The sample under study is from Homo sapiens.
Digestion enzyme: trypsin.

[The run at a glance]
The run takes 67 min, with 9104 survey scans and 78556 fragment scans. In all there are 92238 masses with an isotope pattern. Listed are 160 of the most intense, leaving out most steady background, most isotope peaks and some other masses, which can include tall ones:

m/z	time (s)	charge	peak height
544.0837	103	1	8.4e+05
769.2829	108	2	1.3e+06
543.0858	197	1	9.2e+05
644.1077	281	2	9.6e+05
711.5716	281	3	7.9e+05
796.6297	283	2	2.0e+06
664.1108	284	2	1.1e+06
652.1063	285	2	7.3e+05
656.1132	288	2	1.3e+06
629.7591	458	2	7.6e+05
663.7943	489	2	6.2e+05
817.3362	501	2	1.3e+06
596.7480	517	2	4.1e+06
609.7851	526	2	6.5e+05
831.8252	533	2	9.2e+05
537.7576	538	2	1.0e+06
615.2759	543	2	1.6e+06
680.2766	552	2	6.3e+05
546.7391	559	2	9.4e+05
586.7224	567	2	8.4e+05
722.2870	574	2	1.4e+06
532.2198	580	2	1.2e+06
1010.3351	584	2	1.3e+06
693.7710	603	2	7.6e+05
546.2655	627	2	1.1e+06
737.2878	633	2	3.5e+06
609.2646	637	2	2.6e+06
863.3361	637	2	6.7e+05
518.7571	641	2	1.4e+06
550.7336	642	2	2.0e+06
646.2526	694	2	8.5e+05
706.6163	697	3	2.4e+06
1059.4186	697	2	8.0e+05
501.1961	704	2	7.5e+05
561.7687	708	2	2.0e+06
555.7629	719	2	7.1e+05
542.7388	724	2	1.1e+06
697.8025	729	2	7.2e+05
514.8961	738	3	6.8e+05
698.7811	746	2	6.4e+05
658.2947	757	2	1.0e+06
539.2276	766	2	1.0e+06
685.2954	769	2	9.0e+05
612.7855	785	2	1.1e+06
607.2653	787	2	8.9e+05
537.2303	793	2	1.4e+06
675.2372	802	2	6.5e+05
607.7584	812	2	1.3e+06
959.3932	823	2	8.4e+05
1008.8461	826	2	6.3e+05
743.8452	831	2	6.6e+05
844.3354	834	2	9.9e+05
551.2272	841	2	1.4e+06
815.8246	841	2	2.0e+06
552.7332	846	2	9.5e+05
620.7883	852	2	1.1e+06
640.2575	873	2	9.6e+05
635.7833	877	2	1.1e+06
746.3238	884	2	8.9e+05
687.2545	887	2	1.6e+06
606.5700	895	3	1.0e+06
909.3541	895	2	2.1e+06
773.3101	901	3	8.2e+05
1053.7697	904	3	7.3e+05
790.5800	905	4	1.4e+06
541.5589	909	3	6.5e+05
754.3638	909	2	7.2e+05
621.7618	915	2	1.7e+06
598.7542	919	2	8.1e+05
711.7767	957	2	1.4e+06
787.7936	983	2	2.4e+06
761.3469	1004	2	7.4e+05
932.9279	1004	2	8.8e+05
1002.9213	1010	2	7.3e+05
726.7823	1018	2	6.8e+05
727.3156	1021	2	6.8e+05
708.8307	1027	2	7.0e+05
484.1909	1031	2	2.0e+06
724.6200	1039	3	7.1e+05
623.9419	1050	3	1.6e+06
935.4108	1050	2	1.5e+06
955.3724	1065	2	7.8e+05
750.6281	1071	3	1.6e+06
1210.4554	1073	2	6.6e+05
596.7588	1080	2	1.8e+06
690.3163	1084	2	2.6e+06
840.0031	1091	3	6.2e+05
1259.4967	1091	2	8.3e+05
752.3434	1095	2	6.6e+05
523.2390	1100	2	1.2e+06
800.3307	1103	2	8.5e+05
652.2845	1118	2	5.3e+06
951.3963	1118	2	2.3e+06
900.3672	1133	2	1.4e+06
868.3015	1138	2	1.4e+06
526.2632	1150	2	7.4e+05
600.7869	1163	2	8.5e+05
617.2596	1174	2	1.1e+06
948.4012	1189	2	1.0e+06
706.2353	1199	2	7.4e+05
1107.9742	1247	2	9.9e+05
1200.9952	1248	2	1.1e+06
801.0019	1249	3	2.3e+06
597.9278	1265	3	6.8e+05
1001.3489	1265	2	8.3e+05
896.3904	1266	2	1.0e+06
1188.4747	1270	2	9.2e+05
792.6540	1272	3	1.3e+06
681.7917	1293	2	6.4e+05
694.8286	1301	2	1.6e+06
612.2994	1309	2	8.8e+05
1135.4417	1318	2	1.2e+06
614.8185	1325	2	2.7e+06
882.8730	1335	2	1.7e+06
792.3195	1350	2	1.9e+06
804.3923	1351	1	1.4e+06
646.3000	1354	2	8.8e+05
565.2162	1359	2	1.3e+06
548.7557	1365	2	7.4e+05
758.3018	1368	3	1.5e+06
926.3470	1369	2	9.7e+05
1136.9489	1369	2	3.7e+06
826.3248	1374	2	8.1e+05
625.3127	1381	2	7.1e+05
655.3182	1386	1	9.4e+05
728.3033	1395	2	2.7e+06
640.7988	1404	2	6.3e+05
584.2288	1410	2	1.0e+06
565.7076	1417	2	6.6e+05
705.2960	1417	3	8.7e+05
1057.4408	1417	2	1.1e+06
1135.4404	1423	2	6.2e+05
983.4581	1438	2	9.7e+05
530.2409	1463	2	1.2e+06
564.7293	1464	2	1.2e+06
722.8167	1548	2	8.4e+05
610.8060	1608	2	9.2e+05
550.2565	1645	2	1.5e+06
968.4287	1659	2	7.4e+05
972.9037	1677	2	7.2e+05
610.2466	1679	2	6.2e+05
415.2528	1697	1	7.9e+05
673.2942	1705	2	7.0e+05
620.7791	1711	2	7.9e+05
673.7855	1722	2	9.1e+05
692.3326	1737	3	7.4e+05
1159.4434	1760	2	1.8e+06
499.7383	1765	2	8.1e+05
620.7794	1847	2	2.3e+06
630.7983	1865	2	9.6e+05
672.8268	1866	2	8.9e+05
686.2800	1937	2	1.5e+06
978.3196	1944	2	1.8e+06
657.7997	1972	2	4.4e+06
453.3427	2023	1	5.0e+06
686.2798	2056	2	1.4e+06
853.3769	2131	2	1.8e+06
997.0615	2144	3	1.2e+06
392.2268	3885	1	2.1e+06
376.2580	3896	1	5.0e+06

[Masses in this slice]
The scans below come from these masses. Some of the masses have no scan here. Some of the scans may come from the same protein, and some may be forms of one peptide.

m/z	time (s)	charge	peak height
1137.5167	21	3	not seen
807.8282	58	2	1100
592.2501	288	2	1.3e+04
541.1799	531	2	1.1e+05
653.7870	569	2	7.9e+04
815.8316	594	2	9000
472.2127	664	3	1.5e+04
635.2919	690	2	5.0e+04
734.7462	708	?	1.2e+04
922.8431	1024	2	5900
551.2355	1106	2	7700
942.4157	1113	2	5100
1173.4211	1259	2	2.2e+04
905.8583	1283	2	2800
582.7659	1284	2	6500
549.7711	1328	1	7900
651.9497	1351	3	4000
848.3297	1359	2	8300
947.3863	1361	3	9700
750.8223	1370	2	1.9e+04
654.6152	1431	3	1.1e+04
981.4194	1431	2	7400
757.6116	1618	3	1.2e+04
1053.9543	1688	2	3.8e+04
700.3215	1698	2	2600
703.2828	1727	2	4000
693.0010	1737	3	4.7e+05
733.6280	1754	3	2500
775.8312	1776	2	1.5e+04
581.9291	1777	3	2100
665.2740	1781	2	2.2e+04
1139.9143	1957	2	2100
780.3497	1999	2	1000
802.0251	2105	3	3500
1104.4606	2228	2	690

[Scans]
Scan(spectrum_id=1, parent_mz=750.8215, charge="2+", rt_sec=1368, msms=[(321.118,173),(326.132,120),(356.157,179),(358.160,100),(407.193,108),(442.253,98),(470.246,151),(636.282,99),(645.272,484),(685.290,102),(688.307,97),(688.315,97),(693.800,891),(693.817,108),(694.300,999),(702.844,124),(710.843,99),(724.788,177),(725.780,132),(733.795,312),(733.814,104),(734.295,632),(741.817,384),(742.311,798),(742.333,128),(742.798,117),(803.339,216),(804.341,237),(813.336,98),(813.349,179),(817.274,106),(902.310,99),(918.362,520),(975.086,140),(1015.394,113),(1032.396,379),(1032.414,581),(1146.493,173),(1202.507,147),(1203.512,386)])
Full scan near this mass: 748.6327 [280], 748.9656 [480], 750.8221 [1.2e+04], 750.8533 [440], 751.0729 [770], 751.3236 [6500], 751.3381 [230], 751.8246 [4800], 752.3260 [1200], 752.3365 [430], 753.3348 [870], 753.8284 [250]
Best match: NPSGINDDY[Phospho]GQLK
Est. probability: 99%
Identified fragments: 356.16 b4; 645.27 y11++; 685.29 y12-NH3++; 688.31 y5; 693.80 y12++; 694.30 y12++ 13C; 741.82 precursor-H2O++; 742.31 precursor-NH3++; 803.34 y6; 813.34 b8; 918.36 y7; 1032.40 y8; 1202.51 y10

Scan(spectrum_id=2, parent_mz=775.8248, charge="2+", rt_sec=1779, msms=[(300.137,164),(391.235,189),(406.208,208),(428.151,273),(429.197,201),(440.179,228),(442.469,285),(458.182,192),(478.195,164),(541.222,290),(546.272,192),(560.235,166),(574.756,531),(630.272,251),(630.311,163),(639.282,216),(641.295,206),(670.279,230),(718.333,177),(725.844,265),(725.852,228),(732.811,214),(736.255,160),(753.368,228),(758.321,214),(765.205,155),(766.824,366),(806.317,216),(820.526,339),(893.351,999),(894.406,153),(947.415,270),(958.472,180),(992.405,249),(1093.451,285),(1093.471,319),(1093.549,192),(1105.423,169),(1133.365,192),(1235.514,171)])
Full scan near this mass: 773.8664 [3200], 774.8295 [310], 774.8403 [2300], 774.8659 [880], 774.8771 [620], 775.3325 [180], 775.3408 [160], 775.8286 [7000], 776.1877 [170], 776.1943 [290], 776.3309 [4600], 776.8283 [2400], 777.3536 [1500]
Best match: SPDSATVSGY[Phospho]DIMK
Est. probability: 90%
Identified fragments: 391.24 y3; 440.18 b5-H2O; 458.18 b5; 541.22 b6-H2O; 766.82 precursor-H2O++; 806.32 y6; 893.35 y7; 992.41 y8; 1093.47 y9

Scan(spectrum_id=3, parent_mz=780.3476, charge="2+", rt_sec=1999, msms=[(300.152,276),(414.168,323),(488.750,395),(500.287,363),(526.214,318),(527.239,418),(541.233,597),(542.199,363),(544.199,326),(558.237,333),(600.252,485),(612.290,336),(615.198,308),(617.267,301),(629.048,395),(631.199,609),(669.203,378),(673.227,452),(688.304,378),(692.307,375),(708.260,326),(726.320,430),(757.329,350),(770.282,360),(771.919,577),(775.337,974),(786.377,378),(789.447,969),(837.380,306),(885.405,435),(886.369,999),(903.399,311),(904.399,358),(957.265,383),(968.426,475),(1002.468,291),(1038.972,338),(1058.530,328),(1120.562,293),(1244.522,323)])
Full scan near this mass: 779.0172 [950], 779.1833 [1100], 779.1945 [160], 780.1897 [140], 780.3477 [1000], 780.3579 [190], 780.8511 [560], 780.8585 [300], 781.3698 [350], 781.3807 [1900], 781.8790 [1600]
Best match: ADLEEVQSALY[Phospho]NK
Est. probability: 90%
Identified fragments: 300.15 b3; 542.20 int(ALY[Phospho]N); 558.24 b5; 600.25 y4-NH3; 617.27 y4; 688.30 y5; 757.33 y6-H2O; 775.34 y6; 886.37 y7-NH3; 903.40 y7; 904.40 y7 13C; 1002.47 y8

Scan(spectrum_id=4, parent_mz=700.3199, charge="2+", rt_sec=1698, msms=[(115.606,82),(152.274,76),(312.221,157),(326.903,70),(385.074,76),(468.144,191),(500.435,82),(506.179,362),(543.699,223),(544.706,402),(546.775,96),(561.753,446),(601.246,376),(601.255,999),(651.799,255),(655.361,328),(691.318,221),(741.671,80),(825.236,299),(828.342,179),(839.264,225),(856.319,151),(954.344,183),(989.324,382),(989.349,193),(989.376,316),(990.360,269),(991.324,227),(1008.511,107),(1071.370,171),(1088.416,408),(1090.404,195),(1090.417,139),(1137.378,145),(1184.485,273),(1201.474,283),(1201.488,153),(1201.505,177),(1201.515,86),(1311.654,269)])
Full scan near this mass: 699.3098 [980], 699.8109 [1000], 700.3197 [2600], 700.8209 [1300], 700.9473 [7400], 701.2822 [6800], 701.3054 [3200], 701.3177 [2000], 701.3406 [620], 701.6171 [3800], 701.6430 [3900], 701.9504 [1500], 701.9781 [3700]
Best match: VVIVDESHY[Phospho]MK
Est. probability: 95%
Identified fragments: 544.71 y8++; 561.75 b9++; 601.26 y9++; 655.36 b6; 691.32 precursor-H2O++; 856.32 y6-H2O; 989.35 y7; 1071.37 y8-NH3; 1088.42 y8; 1184.49 y9-NH3; 1201.49 y9

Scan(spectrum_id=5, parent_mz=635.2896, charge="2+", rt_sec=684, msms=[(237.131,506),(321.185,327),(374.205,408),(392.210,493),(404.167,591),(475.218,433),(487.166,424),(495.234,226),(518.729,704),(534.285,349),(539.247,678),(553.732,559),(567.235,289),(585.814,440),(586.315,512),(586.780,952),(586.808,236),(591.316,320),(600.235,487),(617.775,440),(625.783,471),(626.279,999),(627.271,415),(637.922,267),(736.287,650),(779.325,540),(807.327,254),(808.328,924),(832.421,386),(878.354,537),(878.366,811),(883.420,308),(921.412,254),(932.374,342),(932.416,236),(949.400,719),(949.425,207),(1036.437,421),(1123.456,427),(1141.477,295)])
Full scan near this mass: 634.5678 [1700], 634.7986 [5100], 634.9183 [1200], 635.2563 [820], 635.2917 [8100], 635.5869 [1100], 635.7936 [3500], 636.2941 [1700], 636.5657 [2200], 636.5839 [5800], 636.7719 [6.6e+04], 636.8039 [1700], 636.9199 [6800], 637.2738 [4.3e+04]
Best match: RDDGYEAAASSK
Est. probability: 99%
Identified fragments: 374.21 y4-H2O; 392.21 y4; 404.17 b7++; 518.73 b10++; 534.29 y6; 553.73 b11-NH3++; 626.28 precursor-H2O++; 736.29 b6; 807.33 b7; 878.37 b8; 883.42 y9; 921.41 a9; 932.37 b9-NH3; 949.40 b9; 1036.44 b10; 1123.46 b11

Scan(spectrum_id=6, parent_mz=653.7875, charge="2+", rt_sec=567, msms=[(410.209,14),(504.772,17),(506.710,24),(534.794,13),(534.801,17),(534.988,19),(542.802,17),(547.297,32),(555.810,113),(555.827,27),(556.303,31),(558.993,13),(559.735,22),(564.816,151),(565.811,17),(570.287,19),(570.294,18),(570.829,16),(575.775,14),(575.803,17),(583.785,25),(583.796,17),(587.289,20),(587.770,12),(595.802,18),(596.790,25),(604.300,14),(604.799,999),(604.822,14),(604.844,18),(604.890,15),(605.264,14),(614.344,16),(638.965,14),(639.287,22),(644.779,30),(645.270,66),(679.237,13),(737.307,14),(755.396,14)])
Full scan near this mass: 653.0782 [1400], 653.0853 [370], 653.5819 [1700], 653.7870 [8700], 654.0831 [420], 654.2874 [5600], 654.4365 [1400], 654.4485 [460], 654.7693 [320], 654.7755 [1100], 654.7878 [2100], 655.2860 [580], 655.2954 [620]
Best match: GLTGS[Phospho]PGSPGPDGK
Est. probability: 40%
Close rivals: GLTGSPGS[Phospho]PGPDGK (15%); anything else (45%)
The peaks do not settle the modification site.
Identified fragments (best match): 559.74 y12-H2O++; 570.29 y6; 604.80 precursor-H3PO4++; 644.78 precursor-H2O++; 645.27 precursor-NH3++

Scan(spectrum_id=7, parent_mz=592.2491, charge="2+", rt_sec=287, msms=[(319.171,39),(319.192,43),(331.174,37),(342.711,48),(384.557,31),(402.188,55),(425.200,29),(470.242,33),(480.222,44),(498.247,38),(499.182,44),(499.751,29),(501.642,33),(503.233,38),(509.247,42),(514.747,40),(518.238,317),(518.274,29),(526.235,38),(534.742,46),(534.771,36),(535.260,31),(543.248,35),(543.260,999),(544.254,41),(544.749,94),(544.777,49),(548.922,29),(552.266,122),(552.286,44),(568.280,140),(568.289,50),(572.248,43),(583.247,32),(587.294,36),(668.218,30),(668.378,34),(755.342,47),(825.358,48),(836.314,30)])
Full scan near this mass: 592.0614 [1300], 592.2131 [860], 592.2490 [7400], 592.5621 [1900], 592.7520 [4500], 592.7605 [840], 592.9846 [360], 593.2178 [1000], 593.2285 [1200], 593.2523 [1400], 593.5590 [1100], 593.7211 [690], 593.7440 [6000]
Best match: SSRPAS[Phospho]PC[Carbamidomethyl]NK
Est. probability: 90%
Identified fragments: 331.17 b3; 499.75 y9-H3PO4++; 518.24 y4; 543.26 precursor-H3PO4++; 568.28 b6-H3PO4; 583.25 precursor-H2O++; 668.22 y5-NH3; 755.34 y7-H3PO4; 825.36 b8-H3PO4; 836.31 y7-NH3

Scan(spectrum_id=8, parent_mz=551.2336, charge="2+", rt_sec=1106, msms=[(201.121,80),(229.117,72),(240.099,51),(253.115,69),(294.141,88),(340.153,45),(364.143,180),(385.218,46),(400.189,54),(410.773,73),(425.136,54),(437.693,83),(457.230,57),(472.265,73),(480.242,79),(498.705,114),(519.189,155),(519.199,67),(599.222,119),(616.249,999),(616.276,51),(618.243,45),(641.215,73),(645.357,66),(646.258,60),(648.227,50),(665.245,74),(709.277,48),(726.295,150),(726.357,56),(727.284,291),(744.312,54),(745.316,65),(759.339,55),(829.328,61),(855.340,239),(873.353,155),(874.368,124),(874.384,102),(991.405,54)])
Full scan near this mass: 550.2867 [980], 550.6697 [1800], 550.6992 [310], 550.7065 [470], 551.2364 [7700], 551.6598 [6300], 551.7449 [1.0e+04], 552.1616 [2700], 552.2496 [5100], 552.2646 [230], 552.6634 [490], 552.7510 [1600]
Best match: DLEQPTY[Phospho]R
Est. probability: 99%
Identified fragments: 201.12 a2; 229.12 b2; 340.15 b3-H2O; 364.14 y5-NH3++; 519.20 y3; 599.22 y4-NH3; 616.25 y4; 726.30 y5-H2O; 727.28 y5-NH3; 744.31 y5; 855.34 y6-H2O; 873.35 y6

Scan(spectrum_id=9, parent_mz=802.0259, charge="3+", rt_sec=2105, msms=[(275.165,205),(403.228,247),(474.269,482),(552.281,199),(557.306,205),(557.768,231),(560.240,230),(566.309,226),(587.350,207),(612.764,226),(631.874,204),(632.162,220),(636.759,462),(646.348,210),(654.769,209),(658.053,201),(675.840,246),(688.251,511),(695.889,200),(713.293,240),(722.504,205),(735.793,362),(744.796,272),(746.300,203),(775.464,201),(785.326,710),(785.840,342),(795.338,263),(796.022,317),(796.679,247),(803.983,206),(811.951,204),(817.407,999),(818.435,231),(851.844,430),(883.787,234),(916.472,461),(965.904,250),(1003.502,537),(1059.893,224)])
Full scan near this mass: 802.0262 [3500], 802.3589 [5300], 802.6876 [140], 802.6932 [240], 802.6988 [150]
Best match: KPDYLPY[Phospho]AEDESVDDLAQQK
Est. probability: 45%
Close rivals: KPDY[Phospho]LPYAEDESVDDLAQQK (40%)
The peaks do not settle the modification site.
Identified fragments (best match): 403.23 y3; 474.27 y4; 557.77 y10-H2O++; 587.35 y5; 636.76 b10++; 735.79 b12-H2O++; 744.80 b12++; 785.33 b13-H2O++; 796.02 precursor-H2O+++; 817.41 y7; 851.84 b14++; 916.47 y8; 965.90 b16++; 1003.50 y9

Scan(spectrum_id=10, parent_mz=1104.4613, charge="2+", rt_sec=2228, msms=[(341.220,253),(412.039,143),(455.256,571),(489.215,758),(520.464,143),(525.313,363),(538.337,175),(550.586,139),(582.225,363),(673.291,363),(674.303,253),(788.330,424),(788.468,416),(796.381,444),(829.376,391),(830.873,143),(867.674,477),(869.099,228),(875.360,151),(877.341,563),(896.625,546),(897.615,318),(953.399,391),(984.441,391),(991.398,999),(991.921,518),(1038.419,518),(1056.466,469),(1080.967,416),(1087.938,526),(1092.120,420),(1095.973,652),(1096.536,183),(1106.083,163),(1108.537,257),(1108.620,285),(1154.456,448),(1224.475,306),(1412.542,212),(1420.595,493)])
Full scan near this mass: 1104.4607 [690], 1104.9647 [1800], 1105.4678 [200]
Best match: LNINPEDGMADYSDPSY[Phospho]VK
Est. probability: 98%
Identified fragments: 341.22 b3; 455.26 b4; 489.22 y3; 673.29 y5; 788.33 y6; 796.38 b7; 875.36 y7; 877.34 y15++; 984.44 b9; 1038.42 y8; 1224.48 y10; 1412.54 y12; 1420.60 b13

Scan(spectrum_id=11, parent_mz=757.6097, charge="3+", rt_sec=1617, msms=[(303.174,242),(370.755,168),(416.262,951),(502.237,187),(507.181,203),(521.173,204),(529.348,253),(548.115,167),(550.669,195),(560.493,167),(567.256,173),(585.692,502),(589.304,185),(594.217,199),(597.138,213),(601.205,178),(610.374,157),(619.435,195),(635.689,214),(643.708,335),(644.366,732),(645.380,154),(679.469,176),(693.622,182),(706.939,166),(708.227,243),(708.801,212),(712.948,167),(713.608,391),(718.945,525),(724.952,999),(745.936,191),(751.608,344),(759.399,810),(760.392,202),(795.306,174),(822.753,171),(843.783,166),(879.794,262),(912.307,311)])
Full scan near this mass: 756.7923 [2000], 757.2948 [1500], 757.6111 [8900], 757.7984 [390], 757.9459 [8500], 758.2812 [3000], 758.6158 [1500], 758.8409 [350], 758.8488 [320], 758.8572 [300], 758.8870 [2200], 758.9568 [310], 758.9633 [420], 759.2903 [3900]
Best match: KTSS[Phospho]DDES[Phospho]EEDEDDLLQR
Est. probability: 25%
Close rivals: KTS[Phospho]SDDES[Phospho]EEDEDDLLQR (20%); KTS[Phospho]S[Phospho]DDESEEDEDDLLQR (20%); KT[Phospho]SSDDES[Phospho]EEDEDDLLQR (10%); anything else (25%)
The peaks do not settle the modification site.
Identified fragments (best match): 303.17 y2; 416.26 y3; 502.24 y8++; 521.17 b9-H3PO4++; 529.35 y4; 585.69 b10-H3PO4++; 644.37 y5; 724.95 precursor-H3PO4+++; 751.61 precursor-H2O+++; 759.40 y6; 822.75 b14-H3PO4++; 912.31 b8-H3PO4

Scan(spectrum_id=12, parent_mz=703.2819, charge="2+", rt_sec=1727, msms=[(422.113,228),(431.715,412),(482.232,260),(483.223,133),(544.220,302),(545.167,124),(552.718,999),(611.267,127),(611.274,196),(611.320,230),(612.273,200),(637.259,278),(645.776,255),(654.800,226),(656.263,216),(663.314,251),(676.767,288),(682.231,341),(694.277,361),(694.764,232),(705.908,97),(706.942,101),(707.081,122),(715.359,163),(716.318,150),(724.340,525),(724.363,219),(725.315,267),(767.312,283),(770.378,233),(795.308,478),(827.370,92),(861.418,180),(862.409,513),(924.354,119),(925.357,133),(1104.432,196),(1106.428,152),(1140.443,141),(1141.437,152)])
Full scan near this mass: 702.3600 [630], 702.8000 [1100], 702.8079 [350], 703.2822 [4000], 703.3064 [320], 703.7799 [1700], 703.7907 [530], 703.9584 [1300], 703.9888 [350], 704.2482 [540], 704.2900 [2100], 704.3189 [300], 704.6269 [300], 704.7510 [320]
Best match: DSVY[Phospho]HIEC[Carbamidomethyl]FR
Est. probability: 99%
Identified fragments: 545.17 b4; 552.72 y7++; 611.27 y4; 637.26 y9-NH3++; 645.78 y9++; 682.23 b5; 694.28 precursor-H2O++; 694.76 precursor-NH3++; 724.34 y5; 767.31 a6; 795.31 b6; 861.42 y6; 924.35 b7; 925.36 b7 13C; 1104.43 y7

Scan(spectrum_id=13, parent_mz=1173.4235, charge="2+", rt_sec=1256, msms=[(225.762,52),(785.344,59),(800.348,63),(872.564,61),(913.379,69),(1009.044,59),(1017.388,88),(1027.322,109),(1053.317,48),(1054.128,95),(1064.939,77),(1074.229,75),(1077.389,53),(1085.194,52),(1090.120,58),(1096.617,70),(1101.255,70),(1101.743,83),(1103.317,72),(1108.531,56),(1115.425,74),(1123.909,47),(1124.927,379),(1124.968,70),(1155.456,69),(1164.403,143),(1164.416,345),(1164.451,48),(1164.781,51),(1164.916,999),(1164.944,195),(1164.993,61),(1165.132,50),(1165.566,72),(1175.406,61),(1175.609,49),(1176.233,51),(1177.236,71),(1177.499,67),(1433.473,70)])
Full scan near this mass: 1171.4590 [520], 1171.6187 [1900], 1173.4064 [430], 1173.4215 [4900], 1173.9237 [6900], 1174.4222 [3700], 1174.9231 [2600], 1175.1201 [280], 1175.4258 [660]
Best match: EFDEDS[Phospho]DEKEEEEDTYEK
Est. probability: 50%
Close rivals: EFDEDSDEKEEEEDTY[Phospho]EK (5%); anything else (45%)
The peaks do not settle the modification site.
Identified fragments (best match): 913.38 y7; 1027.32 b16-NH3++; 1077.39 b9-H3PO4; 1164.42 precursor-H2O++; 1164.92 precursor-NH3++; 1433.47 b11

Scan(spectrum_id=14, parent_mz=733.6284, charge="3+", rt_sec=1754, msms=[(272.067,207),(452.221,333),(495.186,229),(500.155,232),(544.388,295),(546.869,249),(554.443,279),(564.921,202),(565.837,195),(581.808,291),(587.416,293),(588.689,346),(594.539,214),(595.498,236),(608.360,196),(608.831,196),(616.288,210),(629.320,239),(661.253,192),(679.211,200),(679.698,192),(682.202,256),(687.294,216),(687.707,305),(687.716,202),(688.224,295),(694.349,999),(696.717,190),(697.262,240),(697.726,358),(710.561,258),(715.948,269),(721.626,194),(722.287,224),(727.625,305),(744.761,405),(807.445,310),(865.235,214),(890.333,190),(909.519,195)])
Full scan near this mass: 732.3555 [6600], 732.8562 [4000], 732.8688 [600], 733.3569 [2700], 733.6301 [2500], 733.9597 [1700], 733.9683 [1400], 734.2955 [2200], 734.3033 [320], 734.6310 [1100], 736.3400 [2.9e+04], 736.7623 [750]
Best match: EC[Carbamidomethyl]ERDY[Phospho]QDDTLELYNR
Est. probability: 90%
Identified fragments: 272.07 b2-H2O; 452.22 y3; 588.69 b8++; 687.72 b10-H2O++; 688.22 b10-NH3++; 694.35 y5; 696.72 b10++; 727.63 precursor-H2O+++; 744.76 b11-NH3++; 807.45 y6

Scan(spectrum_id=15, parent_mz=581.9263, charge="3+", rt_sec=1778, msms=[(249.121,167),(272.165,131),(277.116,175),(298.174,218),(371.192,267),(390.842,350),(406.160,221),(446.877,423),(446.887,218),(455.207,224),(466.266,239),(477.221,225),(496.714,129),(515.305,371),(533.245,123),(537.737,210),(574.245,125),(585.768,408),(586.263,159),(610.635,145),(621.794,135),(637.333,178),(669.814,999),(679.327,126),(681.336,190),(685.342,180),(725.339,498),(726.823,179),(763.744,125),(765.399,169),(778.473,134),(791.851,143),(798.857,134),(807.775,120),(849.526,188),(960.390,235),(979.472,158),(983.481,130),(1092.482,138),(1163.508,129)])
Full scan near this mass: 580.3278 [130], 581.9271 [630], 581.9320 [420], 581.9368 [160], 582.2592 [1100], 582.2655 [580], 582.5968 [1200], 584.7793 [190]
Best match: FEEPAPLSY[Phospho]DSRPR
Est. probability: 75%
Close rivals: FEEPAPLS[Phospho]YDSRPR (15%)
The peaks do not settle the modification site.
Identified fragments (best match): 249.12 a2; 277.12 b2; 298.17 int(PLS); 406.16 b3; 446.88 y11+++; 466.27 int(PAPLS); 515.31 y4; 574.25 b5; 585.77 y9++; 669.81 y11++; 725.34 y12-H2O++; 798.86 y13++; 960.39 y7

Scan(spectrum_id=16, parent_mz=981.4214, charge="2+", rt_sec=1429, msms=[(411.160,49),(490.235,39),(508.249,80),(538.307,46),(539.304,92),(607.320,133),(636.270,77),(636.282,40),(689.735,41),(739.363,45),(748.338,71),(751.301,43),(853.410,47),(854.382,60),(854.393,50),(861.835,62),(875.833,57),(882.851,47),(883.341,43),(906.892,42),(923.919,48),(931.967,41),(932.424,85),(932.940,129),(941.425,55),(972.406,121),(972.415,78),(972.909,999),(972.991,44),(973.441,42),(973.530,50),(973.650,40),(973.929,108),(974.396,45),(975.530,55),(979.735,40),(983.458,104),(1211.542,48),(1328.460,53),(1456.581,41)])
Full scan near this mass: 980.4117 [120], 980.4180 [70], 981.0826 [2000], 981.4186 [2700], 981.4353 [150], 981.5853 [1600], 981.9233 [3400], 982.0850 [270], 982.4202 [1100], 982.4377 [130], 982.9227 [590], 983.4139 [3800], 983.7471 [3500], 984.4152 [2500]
Best match: QLEHVMDSAAEDPQS[Phospho]PK
Est. probability: 90%
Identified fragments: 411.16 y3; 490.24 b4-H2O; 508.25 b4; 538.31 y5-H3PO4; 607.32 b5; 636.27 y5; 751.30 y6; 853.41 y8-H3PO4; 932.42 precursor-H3PO4++; 972.42 precursor-H2O++; 972.91 precursor-NH3++; 1211.54 b11

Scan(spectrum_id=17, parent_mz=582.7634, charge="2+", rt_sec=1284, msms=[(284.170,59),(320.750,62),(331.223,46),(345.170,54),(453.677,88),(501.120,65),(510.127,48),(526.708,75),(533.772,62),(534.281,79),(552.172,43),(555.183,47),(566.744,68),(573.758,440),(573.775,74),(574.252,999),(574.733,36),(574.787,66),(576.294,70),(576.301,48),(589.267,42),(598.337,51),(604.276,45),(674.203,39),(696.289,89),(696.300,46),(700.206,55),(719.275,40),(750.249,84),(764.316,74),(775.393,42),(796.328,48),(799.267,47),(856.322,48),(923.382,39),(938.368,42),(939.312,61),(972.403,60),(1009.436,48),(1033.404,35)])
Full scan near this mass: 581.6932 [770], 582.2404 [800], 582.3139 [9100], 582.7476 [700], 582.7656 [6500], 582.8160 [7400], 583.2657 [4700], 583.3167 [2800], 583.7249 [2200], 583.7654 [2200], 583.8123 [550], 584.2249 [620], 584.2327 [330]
Best match: QLSY[Phospho]FDRR
Est. probability: 80%
Close rivals: anything else (20%)
Identified fragments: 331.22 y2; 453.68 y6-NH3++; 533.77 precursor-H3PO4++; 555.18 b4-NH3; 573.76 precursor-H2O++; 574.25 precursor-NH3++; 576.29 y4-NH3; 719.28 b5; 923.38 y6; 972.40 b7-H2O

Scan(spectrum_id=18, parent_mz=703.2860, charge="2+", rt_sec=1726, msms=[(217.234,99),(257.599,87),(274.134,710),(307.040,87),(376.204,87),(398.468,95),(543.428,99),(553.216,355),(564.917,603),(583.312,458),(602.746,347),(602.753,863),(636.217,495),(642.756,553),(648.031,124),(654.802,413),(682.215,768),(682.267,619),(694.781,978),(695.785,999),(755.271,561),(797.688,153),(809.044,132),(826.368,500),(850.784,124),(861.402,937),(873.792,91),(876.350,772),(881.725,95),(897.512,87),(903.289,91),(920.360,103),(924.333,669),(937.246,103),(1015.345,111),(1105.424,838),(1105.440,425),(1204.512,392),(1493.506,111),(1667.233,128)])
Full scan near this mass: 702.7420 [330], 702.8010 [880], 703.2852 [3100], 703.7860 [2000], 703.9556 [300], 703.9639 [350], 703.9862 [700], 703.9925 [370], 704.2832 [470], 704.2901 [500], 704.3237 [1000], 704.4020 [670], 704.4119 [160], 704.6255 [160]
The same precursor as scan 12 and at about the same time. The peaks in common include scan 12's b5, b7 and y6.
Best match: DSVY[Phospho]HIEC[Carbamidomethyl]FR
Est. probability: 55%
Close rivals: DS[Phospho]VYHIEC[Carbamidomethyl]FR (35%)
The peaks do not settle the modification site.
Identified fragments (best match): 682.22 b5; 694.78 precursor-NH3++; 861.40 y6; 924.33 b7

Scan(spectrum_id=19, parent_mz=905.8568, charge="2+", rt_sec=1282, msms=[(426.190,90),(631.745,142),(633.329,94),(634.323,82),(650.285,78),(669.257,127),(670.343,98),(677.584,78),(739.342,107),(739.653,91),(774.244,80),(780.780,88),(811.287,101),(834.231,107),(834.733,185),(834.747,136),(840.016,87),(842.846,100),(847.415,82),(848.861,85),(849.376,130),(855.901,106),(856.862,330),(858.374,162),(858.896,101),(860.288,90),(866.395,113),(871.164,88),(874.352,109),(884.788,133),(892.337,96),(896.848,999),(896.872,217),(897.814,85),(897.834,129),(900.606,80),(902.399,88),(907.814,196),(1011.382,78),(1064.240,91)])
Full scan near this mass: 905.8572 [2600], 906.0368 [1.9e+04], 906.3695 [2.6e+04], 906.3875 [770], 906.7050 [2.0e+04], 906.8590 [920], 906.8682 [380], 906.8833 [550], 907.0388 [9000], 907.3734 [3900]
Best match: EIKC[Carbamidomethyl]S[Phospho]PSES[Phospho]PLM[Oxidation]EK
Est. probability: 50%
Close rivals: EIKC[Carbamidomethyl]SPS[Phospho]ES[Phospho]PLM[Oxidation]EK (5%); anything else (45%)
The peaks do not settle the modification site.
Identified fragments (best match): 633.33 y5; 856.86 precursor-H3PO4++; 896.85 precursor-H2O++; 1011.38 b8

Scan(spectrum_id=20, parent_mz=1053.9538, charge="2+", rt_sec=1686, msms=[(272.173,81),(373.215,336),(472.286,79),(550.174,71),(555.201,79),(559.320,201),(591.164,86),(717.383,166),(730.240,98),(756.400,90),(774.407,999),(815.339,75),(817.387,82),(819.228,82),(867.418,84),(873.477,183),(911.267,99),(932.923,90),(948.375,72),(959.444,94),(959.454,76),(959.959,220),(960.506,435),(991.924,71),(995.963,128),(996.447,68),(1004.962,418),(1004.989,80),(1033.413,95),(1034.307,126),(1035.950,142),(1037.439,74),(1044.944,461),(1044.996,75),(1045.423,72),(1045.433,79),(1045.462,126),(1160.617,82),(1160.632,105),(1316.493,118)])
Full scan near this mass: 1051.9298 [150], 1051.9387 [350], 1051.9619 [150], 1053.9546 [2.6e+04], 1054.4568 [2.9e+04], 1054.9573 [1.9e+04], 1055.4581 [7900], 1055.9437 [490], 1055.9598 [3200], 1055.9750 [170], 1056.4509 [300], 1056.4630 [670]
Best match: TSSTC[Carbamidomethyl]S[Phospho]NESLSVGGTSVTPR
Est. probability: 40%
Close rivals: TSST[Phospho]C[Carbamidomethyl]SNESLSVGGTSVTPR (15%); TS[Phospho]STC[Carbamidomethyl]SNESLSVGGTSVTPR (15%); TSS[Phospho]TC[Carbamidomethyl]SNESLSVGGTSVTPR (15%); anything else (15%)
The peaks do not settle the modification site.
Identified fragments (best match): 272.17 y2; 373.22 y3; 472.29 y4; 559.32 y5; 717.38 y7; 756.40 y8-H2O; 774.41 y8; 867.42 y17-H3PO4++; 873.48 y9; 960.51 y10; 1004.96 precursor-H3PO4++; 1034.31 b9; 1044.94 precursor-H2O++; 1045.43 precursor-NH3++; 1160.63 y12

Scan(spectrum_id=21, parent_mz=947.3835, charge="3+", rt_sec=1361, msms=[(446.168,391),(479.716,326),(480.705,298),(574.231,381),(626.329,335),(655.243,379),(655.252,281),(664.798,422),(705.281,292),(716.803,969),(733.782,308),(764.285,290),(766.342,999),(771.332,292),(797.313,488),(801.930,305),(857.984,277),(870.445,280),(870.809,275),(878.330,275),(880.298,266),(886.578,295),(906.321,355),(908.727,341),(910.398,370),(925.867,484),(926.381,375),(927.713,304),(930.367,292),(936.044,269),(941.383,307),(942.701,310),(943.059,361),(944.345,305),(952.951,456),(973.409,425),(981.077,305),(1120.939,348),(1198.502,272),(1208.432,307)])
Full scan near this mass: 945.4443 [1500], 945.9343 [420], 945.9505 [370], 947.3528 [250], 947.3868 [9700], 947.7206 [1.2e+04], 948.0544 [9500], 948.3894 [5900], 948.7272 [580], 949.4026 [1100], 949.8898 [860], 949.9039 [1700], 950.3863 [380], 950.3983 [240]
Best match: ENMAQESSIQEQGVTSNTSDS[Phospho]ESSSK
Est. probability: 30%
Close rivals: ENMAQESSIQEQGVTSNTS[Phospho]DSESSSK (20%); ENMAQESSIQEQGVTSNTSDSES[Phospho]SSK (15%); ENMAQESSIQEQGVTSNTSDSESS[Phospho]SK (10%); anything else (25%)
The peaks do not settle the modification site.
Identified fragments (best match): 446.17 b4; 574.23 b5; 655.24 y12++; 797.31 y15++; 906.32 y8; 925.87 y17++; 941.38 precursor-H2O+++; 973.41 b9-NH3; 1208.43 y11

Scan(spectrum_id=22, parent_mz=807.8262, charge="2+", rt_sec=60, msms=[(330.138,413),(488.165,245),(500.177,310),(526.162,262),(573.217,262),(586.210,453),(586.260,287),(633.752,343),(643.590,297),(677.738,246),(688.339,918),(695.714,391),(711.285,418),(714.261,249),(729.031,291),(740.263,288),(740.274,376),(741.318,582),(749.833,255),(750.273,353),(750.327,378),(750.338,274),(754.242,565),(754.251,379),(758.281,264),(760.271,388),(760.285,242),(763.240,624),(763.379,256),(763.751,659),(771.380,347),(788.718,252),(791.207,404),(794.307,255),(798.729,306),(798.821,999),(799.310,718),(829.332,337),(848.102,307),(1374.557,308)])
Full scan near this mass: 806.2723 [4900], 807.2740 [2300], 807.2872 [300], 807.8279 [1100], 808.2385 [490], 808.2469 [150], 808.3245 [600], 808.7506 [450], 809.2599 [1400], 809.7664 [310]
Best match: QNSNSQST[Phospho]PGSSGQR
Est. probability: 30%
Close rivals: QNSNSQS[Phospho]TPGSSGQR (15%); QNSNS[Phospho]QSTPGSSGQR (10%); anything else (45%)
The peaks do not settle the modification site.
Identified fragments (best match): 330.14 b3; 688.34 y7; 771.38 y8-H3PO4; 798.82 precursor-H2O++; 799.31 precursor-NH3++; 829.33 b8-H3PO4

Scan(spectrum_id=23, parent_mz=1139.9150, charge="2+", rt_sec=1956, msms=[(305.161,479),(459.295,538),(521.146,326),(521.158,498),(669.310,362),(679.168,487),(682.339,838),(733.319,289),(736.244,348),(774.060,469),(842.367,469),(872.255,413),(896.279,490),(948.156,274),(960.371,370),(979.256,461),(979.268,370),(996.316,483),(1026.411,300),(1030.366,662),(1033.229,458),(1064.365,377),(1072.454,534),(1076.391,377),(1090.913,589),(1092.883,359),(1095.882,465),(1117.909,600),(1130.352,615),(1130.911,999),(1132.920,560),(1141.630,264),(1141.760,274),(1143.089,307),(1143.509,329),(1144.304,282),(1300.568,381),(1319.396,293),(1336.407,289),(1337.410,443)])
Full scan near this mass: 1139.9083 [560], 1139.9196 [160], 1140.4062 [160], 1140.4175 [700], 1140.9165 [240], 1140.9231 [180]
Best match: C[Carbamidomethyl]AEC[Carbamidomethyl]SQY[Phospho]LDETC[Carbamidomethyl]TC[Carbamidomethyl]FVR
Est. probability: 90%
Identified fragments: 521.15 b4; 682.34 y5; 736.24 b6; 842.37 y6; 979.27 b7; 1072.45 y8; 1090.91 precursor-H3PO4++; 1130.91 precursor-H2O++; 1300.57 y10; 1319.40 b10-NH3; 1336.41 b10; 1337.41 b10 13C

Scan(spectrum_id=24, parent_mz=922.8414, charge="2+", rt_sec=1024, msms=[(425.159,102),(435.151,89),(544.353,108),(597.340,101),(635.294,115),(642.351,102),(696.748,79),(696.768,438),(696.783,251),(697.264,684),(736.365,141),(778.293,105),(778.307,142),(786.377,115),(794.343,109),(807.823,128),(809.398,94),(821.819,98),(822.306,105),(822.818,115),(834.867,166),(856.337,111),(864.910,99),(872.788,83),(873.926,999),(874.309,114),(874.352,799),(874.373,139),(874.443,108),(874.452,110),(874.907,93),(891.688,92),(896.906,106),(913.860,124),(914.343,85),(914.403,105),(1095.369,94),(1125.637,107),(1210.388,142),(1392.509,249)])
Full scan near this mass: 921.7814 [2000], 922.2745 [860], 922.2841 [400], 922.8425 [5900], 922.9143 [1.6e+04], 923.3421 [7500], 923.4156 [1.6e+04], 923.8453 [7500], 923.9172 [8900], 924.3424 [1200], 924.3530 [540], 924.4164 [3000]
Best match: DSSYPY[Phospho]SQSDQSMNR
Est. probability: 75%
Close rivals: DSSYPYSQS[Phospho]DQSMNR (10%); anything else (15%)
The peaks do not settle the modification site.
Identified fragments (best match): 435.15 b4-H2O; 635.29 y5; 696.77 y11++; 697.26 y11++ 13C; 778.29 y12++; 821.82 y13++; 856.34 y14-H2O++; 914.34 precursor-NH3++; 1095.37 b9; 1210.39 b10; 1392.51 y11

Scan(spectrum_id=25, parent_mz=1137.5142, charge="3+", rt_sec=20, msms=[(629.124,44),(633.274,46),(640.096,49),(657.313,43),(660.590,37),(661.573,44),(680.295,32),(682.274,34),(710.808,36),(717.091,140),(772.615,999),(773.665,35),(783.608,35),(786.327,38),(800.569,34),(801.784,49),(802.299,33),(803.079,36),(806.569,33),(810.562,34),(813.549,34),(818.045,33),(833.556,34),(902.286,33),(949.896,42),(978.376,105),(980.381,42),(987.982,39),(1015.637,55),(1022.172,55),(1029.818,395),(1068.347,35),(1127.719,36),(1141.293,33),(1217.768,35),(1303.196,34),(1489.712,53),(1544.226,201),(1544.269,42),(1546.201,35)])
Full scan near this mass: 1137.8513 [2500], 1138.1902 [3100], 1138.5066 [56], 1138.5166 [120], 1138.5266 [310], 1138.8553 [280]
Best match: none found

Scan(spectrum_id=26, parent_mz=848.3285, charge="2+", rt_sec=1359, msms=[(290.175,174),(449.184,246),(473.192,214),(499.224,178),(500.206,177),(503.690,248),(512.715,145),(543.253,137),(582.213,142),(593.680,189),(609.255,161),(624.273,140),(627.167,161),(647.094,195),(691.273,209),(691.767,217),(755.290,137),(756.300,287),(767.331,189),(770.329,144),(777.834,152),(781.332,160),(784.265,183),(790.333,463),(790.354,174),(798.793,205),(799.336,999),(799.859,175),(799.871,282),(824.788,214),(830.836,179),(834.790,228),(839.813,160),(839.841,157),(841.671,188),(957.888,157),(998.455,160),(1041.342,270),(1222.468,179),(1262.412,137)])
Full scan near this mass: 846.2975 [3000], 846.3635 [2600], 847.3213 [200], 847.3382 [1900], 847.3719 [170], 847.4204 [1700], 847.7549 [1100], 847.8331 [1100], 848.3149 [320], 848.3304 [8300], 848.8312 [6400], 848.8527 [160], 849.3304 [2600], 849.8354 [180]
Best match: ADGATS[Phospho]DDLDLHDDR
Est. probability: 55%
Close rivals: ADGAT[Phospho]SDDLDLHDDR (35%)
The peaks do not settle the modification site.
Identified fragments (best match): 691.27 y11++; 755.29 y13++; 770.33 y6; 799.34 precursor-H3PO4++; 839.81 precursor-NH3++; 998.46 y8; 1041.34 b10

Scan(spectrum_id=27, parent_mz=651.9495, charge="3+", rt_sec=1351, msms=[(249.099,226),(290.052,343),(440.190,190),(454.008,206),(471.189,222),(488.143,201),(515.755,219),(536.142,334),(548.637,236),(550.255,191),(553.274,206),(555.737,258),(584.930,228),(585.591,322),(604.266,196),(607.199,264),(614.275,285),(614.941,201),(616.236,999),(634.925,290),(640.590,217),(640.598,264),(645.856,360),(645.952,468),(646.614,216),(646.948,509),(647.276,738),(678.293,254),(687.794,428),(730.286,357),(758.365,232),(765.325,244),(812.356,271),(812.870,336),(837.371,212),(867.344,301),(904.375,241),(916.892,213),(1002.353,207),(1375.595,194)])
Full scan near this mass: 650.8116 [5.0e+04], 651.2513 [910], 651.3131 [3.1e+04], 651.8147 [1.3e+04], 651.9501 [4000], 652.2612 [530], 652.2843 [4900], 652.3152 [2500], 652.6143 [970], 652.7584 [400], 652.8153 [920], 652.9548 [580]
Best match: NSEHITYLEHNPY[Phospho]EK
Est. probability: 70%
Close rivals: anything else (30%)
Identified fragments: 584.93 y13+++; 604.27 b10-NH3++; 616.24 y4; 645.95 precursor-H2O+++; 678.29 y10-H2O++; 730.29 y5; 812.36 y12++; 867.34 y6; 904.38 b14++

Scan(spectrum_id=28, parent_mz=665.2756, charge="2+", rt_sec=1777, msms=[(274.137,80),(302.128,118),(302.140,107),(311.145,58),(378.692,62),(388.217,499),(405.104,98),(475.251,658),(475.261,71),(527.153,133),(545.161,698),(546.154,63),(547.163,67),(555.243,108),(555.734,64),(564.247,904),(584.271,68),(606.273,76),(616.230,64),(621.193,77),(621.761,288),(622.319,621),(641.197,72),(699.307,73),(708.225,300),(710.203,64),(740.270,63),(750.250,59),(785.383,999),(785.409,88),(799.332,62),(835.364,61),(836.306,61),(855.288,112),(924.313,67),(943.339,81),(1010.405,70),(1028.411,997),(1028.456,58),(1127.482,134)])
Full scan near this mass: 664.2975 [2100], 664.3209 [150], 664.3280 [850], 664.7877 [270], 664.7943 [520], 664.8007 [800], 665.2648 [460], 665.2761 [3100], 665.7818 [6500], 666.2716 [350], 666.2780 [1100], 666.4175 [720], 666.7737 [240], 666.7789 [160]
Best match: SDVY[Phospho]YFSPSGK
Est. probability: 99%
Identified fragments: 274.14 a3; 302.14 b3; 388.22 y4; 475.25 y5; 527.15 b4-H2O; 545.16 b4; 555.24 y9-H2O++; 555.73 y9-NH3++; 564.25 y9++; 621.19 int(DVY[Phospho]Y); 621.76 y10++; 622.32 y6; 641.20 int(Y[Phospho]YFS); 708.23 b5; 785.38 y7; 855.29 b6; 924.31 b7-H2O; 1010.41 y8-H2O; 1028.41 y8; 1127.48 y9

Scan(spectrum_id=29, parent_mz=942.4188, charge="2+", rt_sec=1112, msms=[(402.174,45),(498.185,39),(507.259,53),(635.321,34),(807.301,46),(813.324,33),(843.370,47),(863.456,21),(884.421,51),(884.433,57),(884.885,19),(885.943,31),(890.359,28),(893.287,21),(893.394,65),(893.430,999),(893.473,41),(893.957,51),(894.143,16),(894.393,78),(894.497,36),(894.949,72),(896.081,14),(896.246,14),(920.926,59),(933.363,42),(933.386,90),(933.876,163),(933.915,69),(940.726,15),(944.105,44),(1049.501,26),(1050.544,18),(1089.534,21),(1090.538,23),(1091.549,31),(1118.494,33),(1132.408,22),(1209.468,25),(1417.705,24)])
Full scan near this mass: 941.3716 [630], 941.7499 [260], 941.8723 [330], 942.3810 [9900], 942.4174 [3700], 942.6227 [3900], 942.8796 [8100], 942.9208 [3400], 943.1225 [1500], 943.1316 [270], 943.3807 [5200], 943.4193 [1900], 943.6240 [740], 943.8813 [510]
Best match: IHT[Phospho]GEKPFQC[Carbamidomethyl]NKC[Carbamidomethyl]GK
Est. probability: 60%
Close rivals: anything else (40%)
Identified fragments: 843.37 b7; 893.43 precursor-H3PO4++; 894.39 y7; 933.92 precursor-NH3++; 1118.49 b9

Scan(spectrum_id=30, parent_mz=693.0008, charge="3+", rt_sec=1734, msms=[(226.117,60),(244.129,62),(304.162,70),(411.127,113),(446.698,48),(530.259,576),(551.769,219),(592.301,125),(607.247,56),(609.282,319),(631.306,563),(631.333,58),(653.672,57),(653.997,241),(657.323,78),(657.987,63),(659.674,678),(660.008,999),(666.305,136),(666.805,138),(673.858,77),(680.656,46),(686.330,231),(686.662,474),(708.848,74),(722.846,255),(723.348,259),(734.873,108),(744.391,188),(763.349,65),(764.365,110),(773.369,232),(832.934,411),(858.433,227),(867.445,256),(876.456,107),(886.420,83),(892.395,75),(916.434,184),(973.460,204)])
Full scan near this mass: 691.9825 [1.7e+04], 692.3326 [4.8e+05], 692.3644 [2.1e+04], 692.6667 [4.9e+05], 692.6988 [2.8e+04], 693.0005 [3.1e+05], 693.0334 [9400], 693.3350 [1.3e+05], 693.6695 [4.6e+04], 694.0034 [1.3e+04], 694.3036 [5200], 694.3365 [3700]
Best match: ALYTPSGEPIQSWDDIER
Est. probability: 55%
Close rivals: anything else (45%)
Identified fragments: 304.16 y2; 722.85 y12++; 723.35 y12++ 13C; 916.43 b9

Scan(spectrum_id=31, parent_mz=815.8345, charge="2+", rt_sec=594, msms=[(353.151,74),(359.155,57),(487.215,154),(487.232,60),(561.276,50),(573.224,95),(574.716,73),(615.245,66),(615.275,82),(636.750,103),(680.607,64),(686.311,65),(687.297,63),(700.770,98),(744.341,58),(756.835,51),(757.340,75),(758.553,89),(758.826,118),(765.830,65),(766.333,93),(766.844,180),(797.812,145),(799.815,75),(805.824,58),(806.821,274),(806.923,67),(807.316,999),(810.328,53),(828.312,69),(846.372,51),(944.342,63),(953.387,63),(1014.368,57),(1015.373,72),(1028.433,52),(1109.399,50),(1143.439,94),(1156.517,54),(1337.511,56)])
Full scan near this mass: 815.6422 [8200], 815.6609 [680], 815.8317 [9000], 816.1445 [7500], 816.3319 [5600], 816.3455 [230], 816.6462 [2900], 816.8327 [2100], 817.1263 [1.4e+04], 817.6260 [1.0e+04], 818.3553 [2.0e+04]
Best match: AASEQQADTSGGDS[Phospho]PK with an M+2 precursor
Est. probability: 55%
Close rivals: AASEQQADTS[Phospho]GGDSPK with an M+2 precursor (20%); AASEQQADT[Phospho]SGGDSPK with an M+2 precursor (5%); anything else (20%)
The peaks do not settle the modification site.
Identified fragments (best match): 359.16 b4; 487.22 b5; 615.28 b6; 686.31 b7; 765.83 precursor-H3PO4++; 766.33 precursor-H3PO4++ 13C; 805.82 precursor-H2O++; 828.31 y8; 1014.37 y10; 1015.37 y10 13C; 1028.43 b11-H2O

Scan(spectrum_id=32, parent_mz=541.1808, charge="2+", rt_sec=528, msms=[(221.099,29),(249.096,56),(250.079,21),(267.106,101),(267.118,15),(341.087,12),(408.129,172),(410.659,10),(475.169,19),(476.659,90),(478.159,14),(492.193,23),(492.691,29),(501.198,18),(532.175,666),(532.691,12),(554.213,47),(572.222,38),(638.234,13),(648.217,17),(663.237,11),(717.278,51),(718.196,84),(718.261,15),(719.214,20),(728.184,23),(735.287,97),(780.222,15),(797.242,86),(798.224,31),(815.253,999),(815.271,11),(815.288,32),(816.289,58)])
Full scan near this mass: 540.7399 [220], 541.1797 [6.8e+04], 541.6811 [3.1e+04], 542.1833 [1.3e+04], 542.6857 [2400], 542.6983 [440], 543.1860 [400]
Best match: EHPY[Phospho]GRY[Phospho]
Est. probability: 99%
Identified fragments: 249.10 b2-H2O; 267.11 b2; 341.09 int(PY[Phospho]); 408.13 y5++; 410.66 b6++; 475.17 y3; 476.66 y6++; 492.19 precursor-H3PO4++; 532.18 precursor-H2O++; 554.21 int(PY[Phospho]GR); 718.20 y4; 798.22 y5-NH3; 815.25 y5

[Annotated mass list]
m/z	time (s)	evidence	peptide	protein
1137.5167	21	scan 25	no label	-
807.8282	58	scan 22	QNSNSQST[Phospho]PGSSGQR (only a guess)	POM121 (or a close relative), if the peptide is right
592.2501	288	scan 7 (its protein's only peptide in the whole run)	SSRPAS[Phospho]PC[Carbamidomethyl]NK	NFATC1 (rests on one peptide)
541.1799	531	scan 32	EHPY[Phospho]GRY[Phospho]	KHDRBS1 (or a close relative)
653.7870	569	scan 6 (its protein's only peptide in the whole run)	GLTGS[Phospho]PGSPGPDGK (only a guess)	COL1A1, if the peptide is right (rests on one peptide)
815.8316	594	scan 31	AASEQQADTSGGDS[Phospho]PK with an M+2 precursor (uncertain)	FOXK1, if the peptide is right
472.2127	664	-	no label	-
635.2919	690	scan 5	RDDGYEAAASSK	SART1
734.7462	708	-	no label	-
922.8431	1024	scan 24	DSSYPY[Phospho]SQSDQSMNR (site uncertain)	BAG4
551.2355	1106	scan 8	DLEQPTY[Phospho]R	TJP1
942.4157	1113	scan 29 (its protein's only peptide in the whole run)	IHT[Phospho]GEKPFQC[Carbamidomethyl]NKC[Carbamidomethyl]GK (uncertain)	ZNF510, if the peptide is right (rests on one peptide)
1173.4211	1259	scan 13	EFDEDS[Phospho]DEKEEEEDTYEK (uncertain)	HTATSF1, if the peptide is right
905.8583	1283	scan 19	EIKC[Carbamidomethyl]S[Phospho]PSES[Phospho]PLM[Oxidation]EK (uncertain)	SLC20A1, if the peptide is right
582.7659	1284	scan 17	QLSY[Phospho]FDRR (uncertain)	TJP1, if the peptide is right
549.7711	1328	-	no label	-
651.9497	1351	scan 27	NSEHITYLEHNPY[Phospho]EK (uncertain)	CDC5L, if the peptide is right
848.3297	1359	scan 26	ADGATS[Phospho]DDLDLHDDR (site uncertain)	TJP1
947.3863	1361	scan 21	ENMAQESSIQEQGVTSNTSDS[Phospho]ESSSK (only a guess)	DLG3 (or a close relative), if the peptide is right
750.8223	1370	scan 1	NPSGINDDY[Phospho]GQLK	NBN
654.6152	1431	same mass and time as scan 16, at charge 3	QLEHVMDSAAEDPQS[Phospho]PK	KIF15
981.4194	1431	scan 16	QLEHVMDSAAEDPQS[Phospho]PK	KIF15
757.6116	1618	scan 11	KTSS[Phospho]DDES[Phospho]EEDEDDLLQR (only a guess)	UTP18, if the peptide is right
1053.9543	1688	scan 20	TSSTC[Carbamidomethyl]S[Phospho]NESLSVGGTSVTPR (site uncertain)	TBC1D4
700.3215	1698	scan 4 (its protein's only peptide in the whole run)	VVIVDESHY[Phospho]MK	ZRANB3 (rests on one peptide)
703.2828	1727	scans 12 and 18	DSVY[Phospho]HIEC[Carbamidomethyl]FR	ISL2
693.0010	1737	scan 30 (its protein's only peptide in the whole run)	ALYTPSGEPIQSWDDIER (uncertain)	DCDC1, if the peptide is right (rests on one peptide)
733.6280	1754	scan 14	EC[Carbamidomethyl]ERDY[Phospho]QDDTLELYNR	YLPM1
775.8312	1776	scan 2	SPDSATVSGY[Phospho]DIMK	MPRIP
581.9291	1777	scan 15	FEEPAPLSY[Phospho]DSRPR (site uncertain)	TJP1
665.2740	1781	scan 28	SDVY[Phospho]YFSPSGK	MBD2
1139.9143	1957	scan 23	C[Carbamidomethyl]AEC[Carbamidomethyl]SQY[Phospho]LDETC[Carbamidomethyl]TC[Carbamidomethyl]FVR	ISL2
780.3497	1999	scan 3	ADLEEVQSALY[Phospho]NK	KIF15
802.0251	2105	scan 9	KPDYLPY[Phospho]AEDESVDDLAQQK (site uncertain)	SART1
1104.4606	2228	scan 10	LNINPEDGMADYSDPSY[Phospho]VK	CDC5L

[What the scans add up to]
- Scans 3 and 16: 2 peptides of Kinesin-like protein KIF15 (KIF15, Q9NS87). These scans cover residues 1127-1143 and 1268-1280 of its 1388 residues.
- Scans 5 and 9: 2 peptides of U4/U6.U5 tri-snRNP-associated protein 1 (SART1, O43290). These scans cover residues 98-109 and 310-329 of its 800 residues.
- Scans 8, 15 and 26: 3 peptides of Tight junction protein 1 (TJP1, Q07157). These scans cover residues 805-819, 1053-1060 and 1132-1145 of its 1748 residues. Scan 17 may belong here too.
- Scans 12, 18 and 23: 2 peptides of Insulin gene enhancer protein ISL-2 (ISL2, Q96A47). These scans cover residues 55-71 and 107-116 of its 359 residues.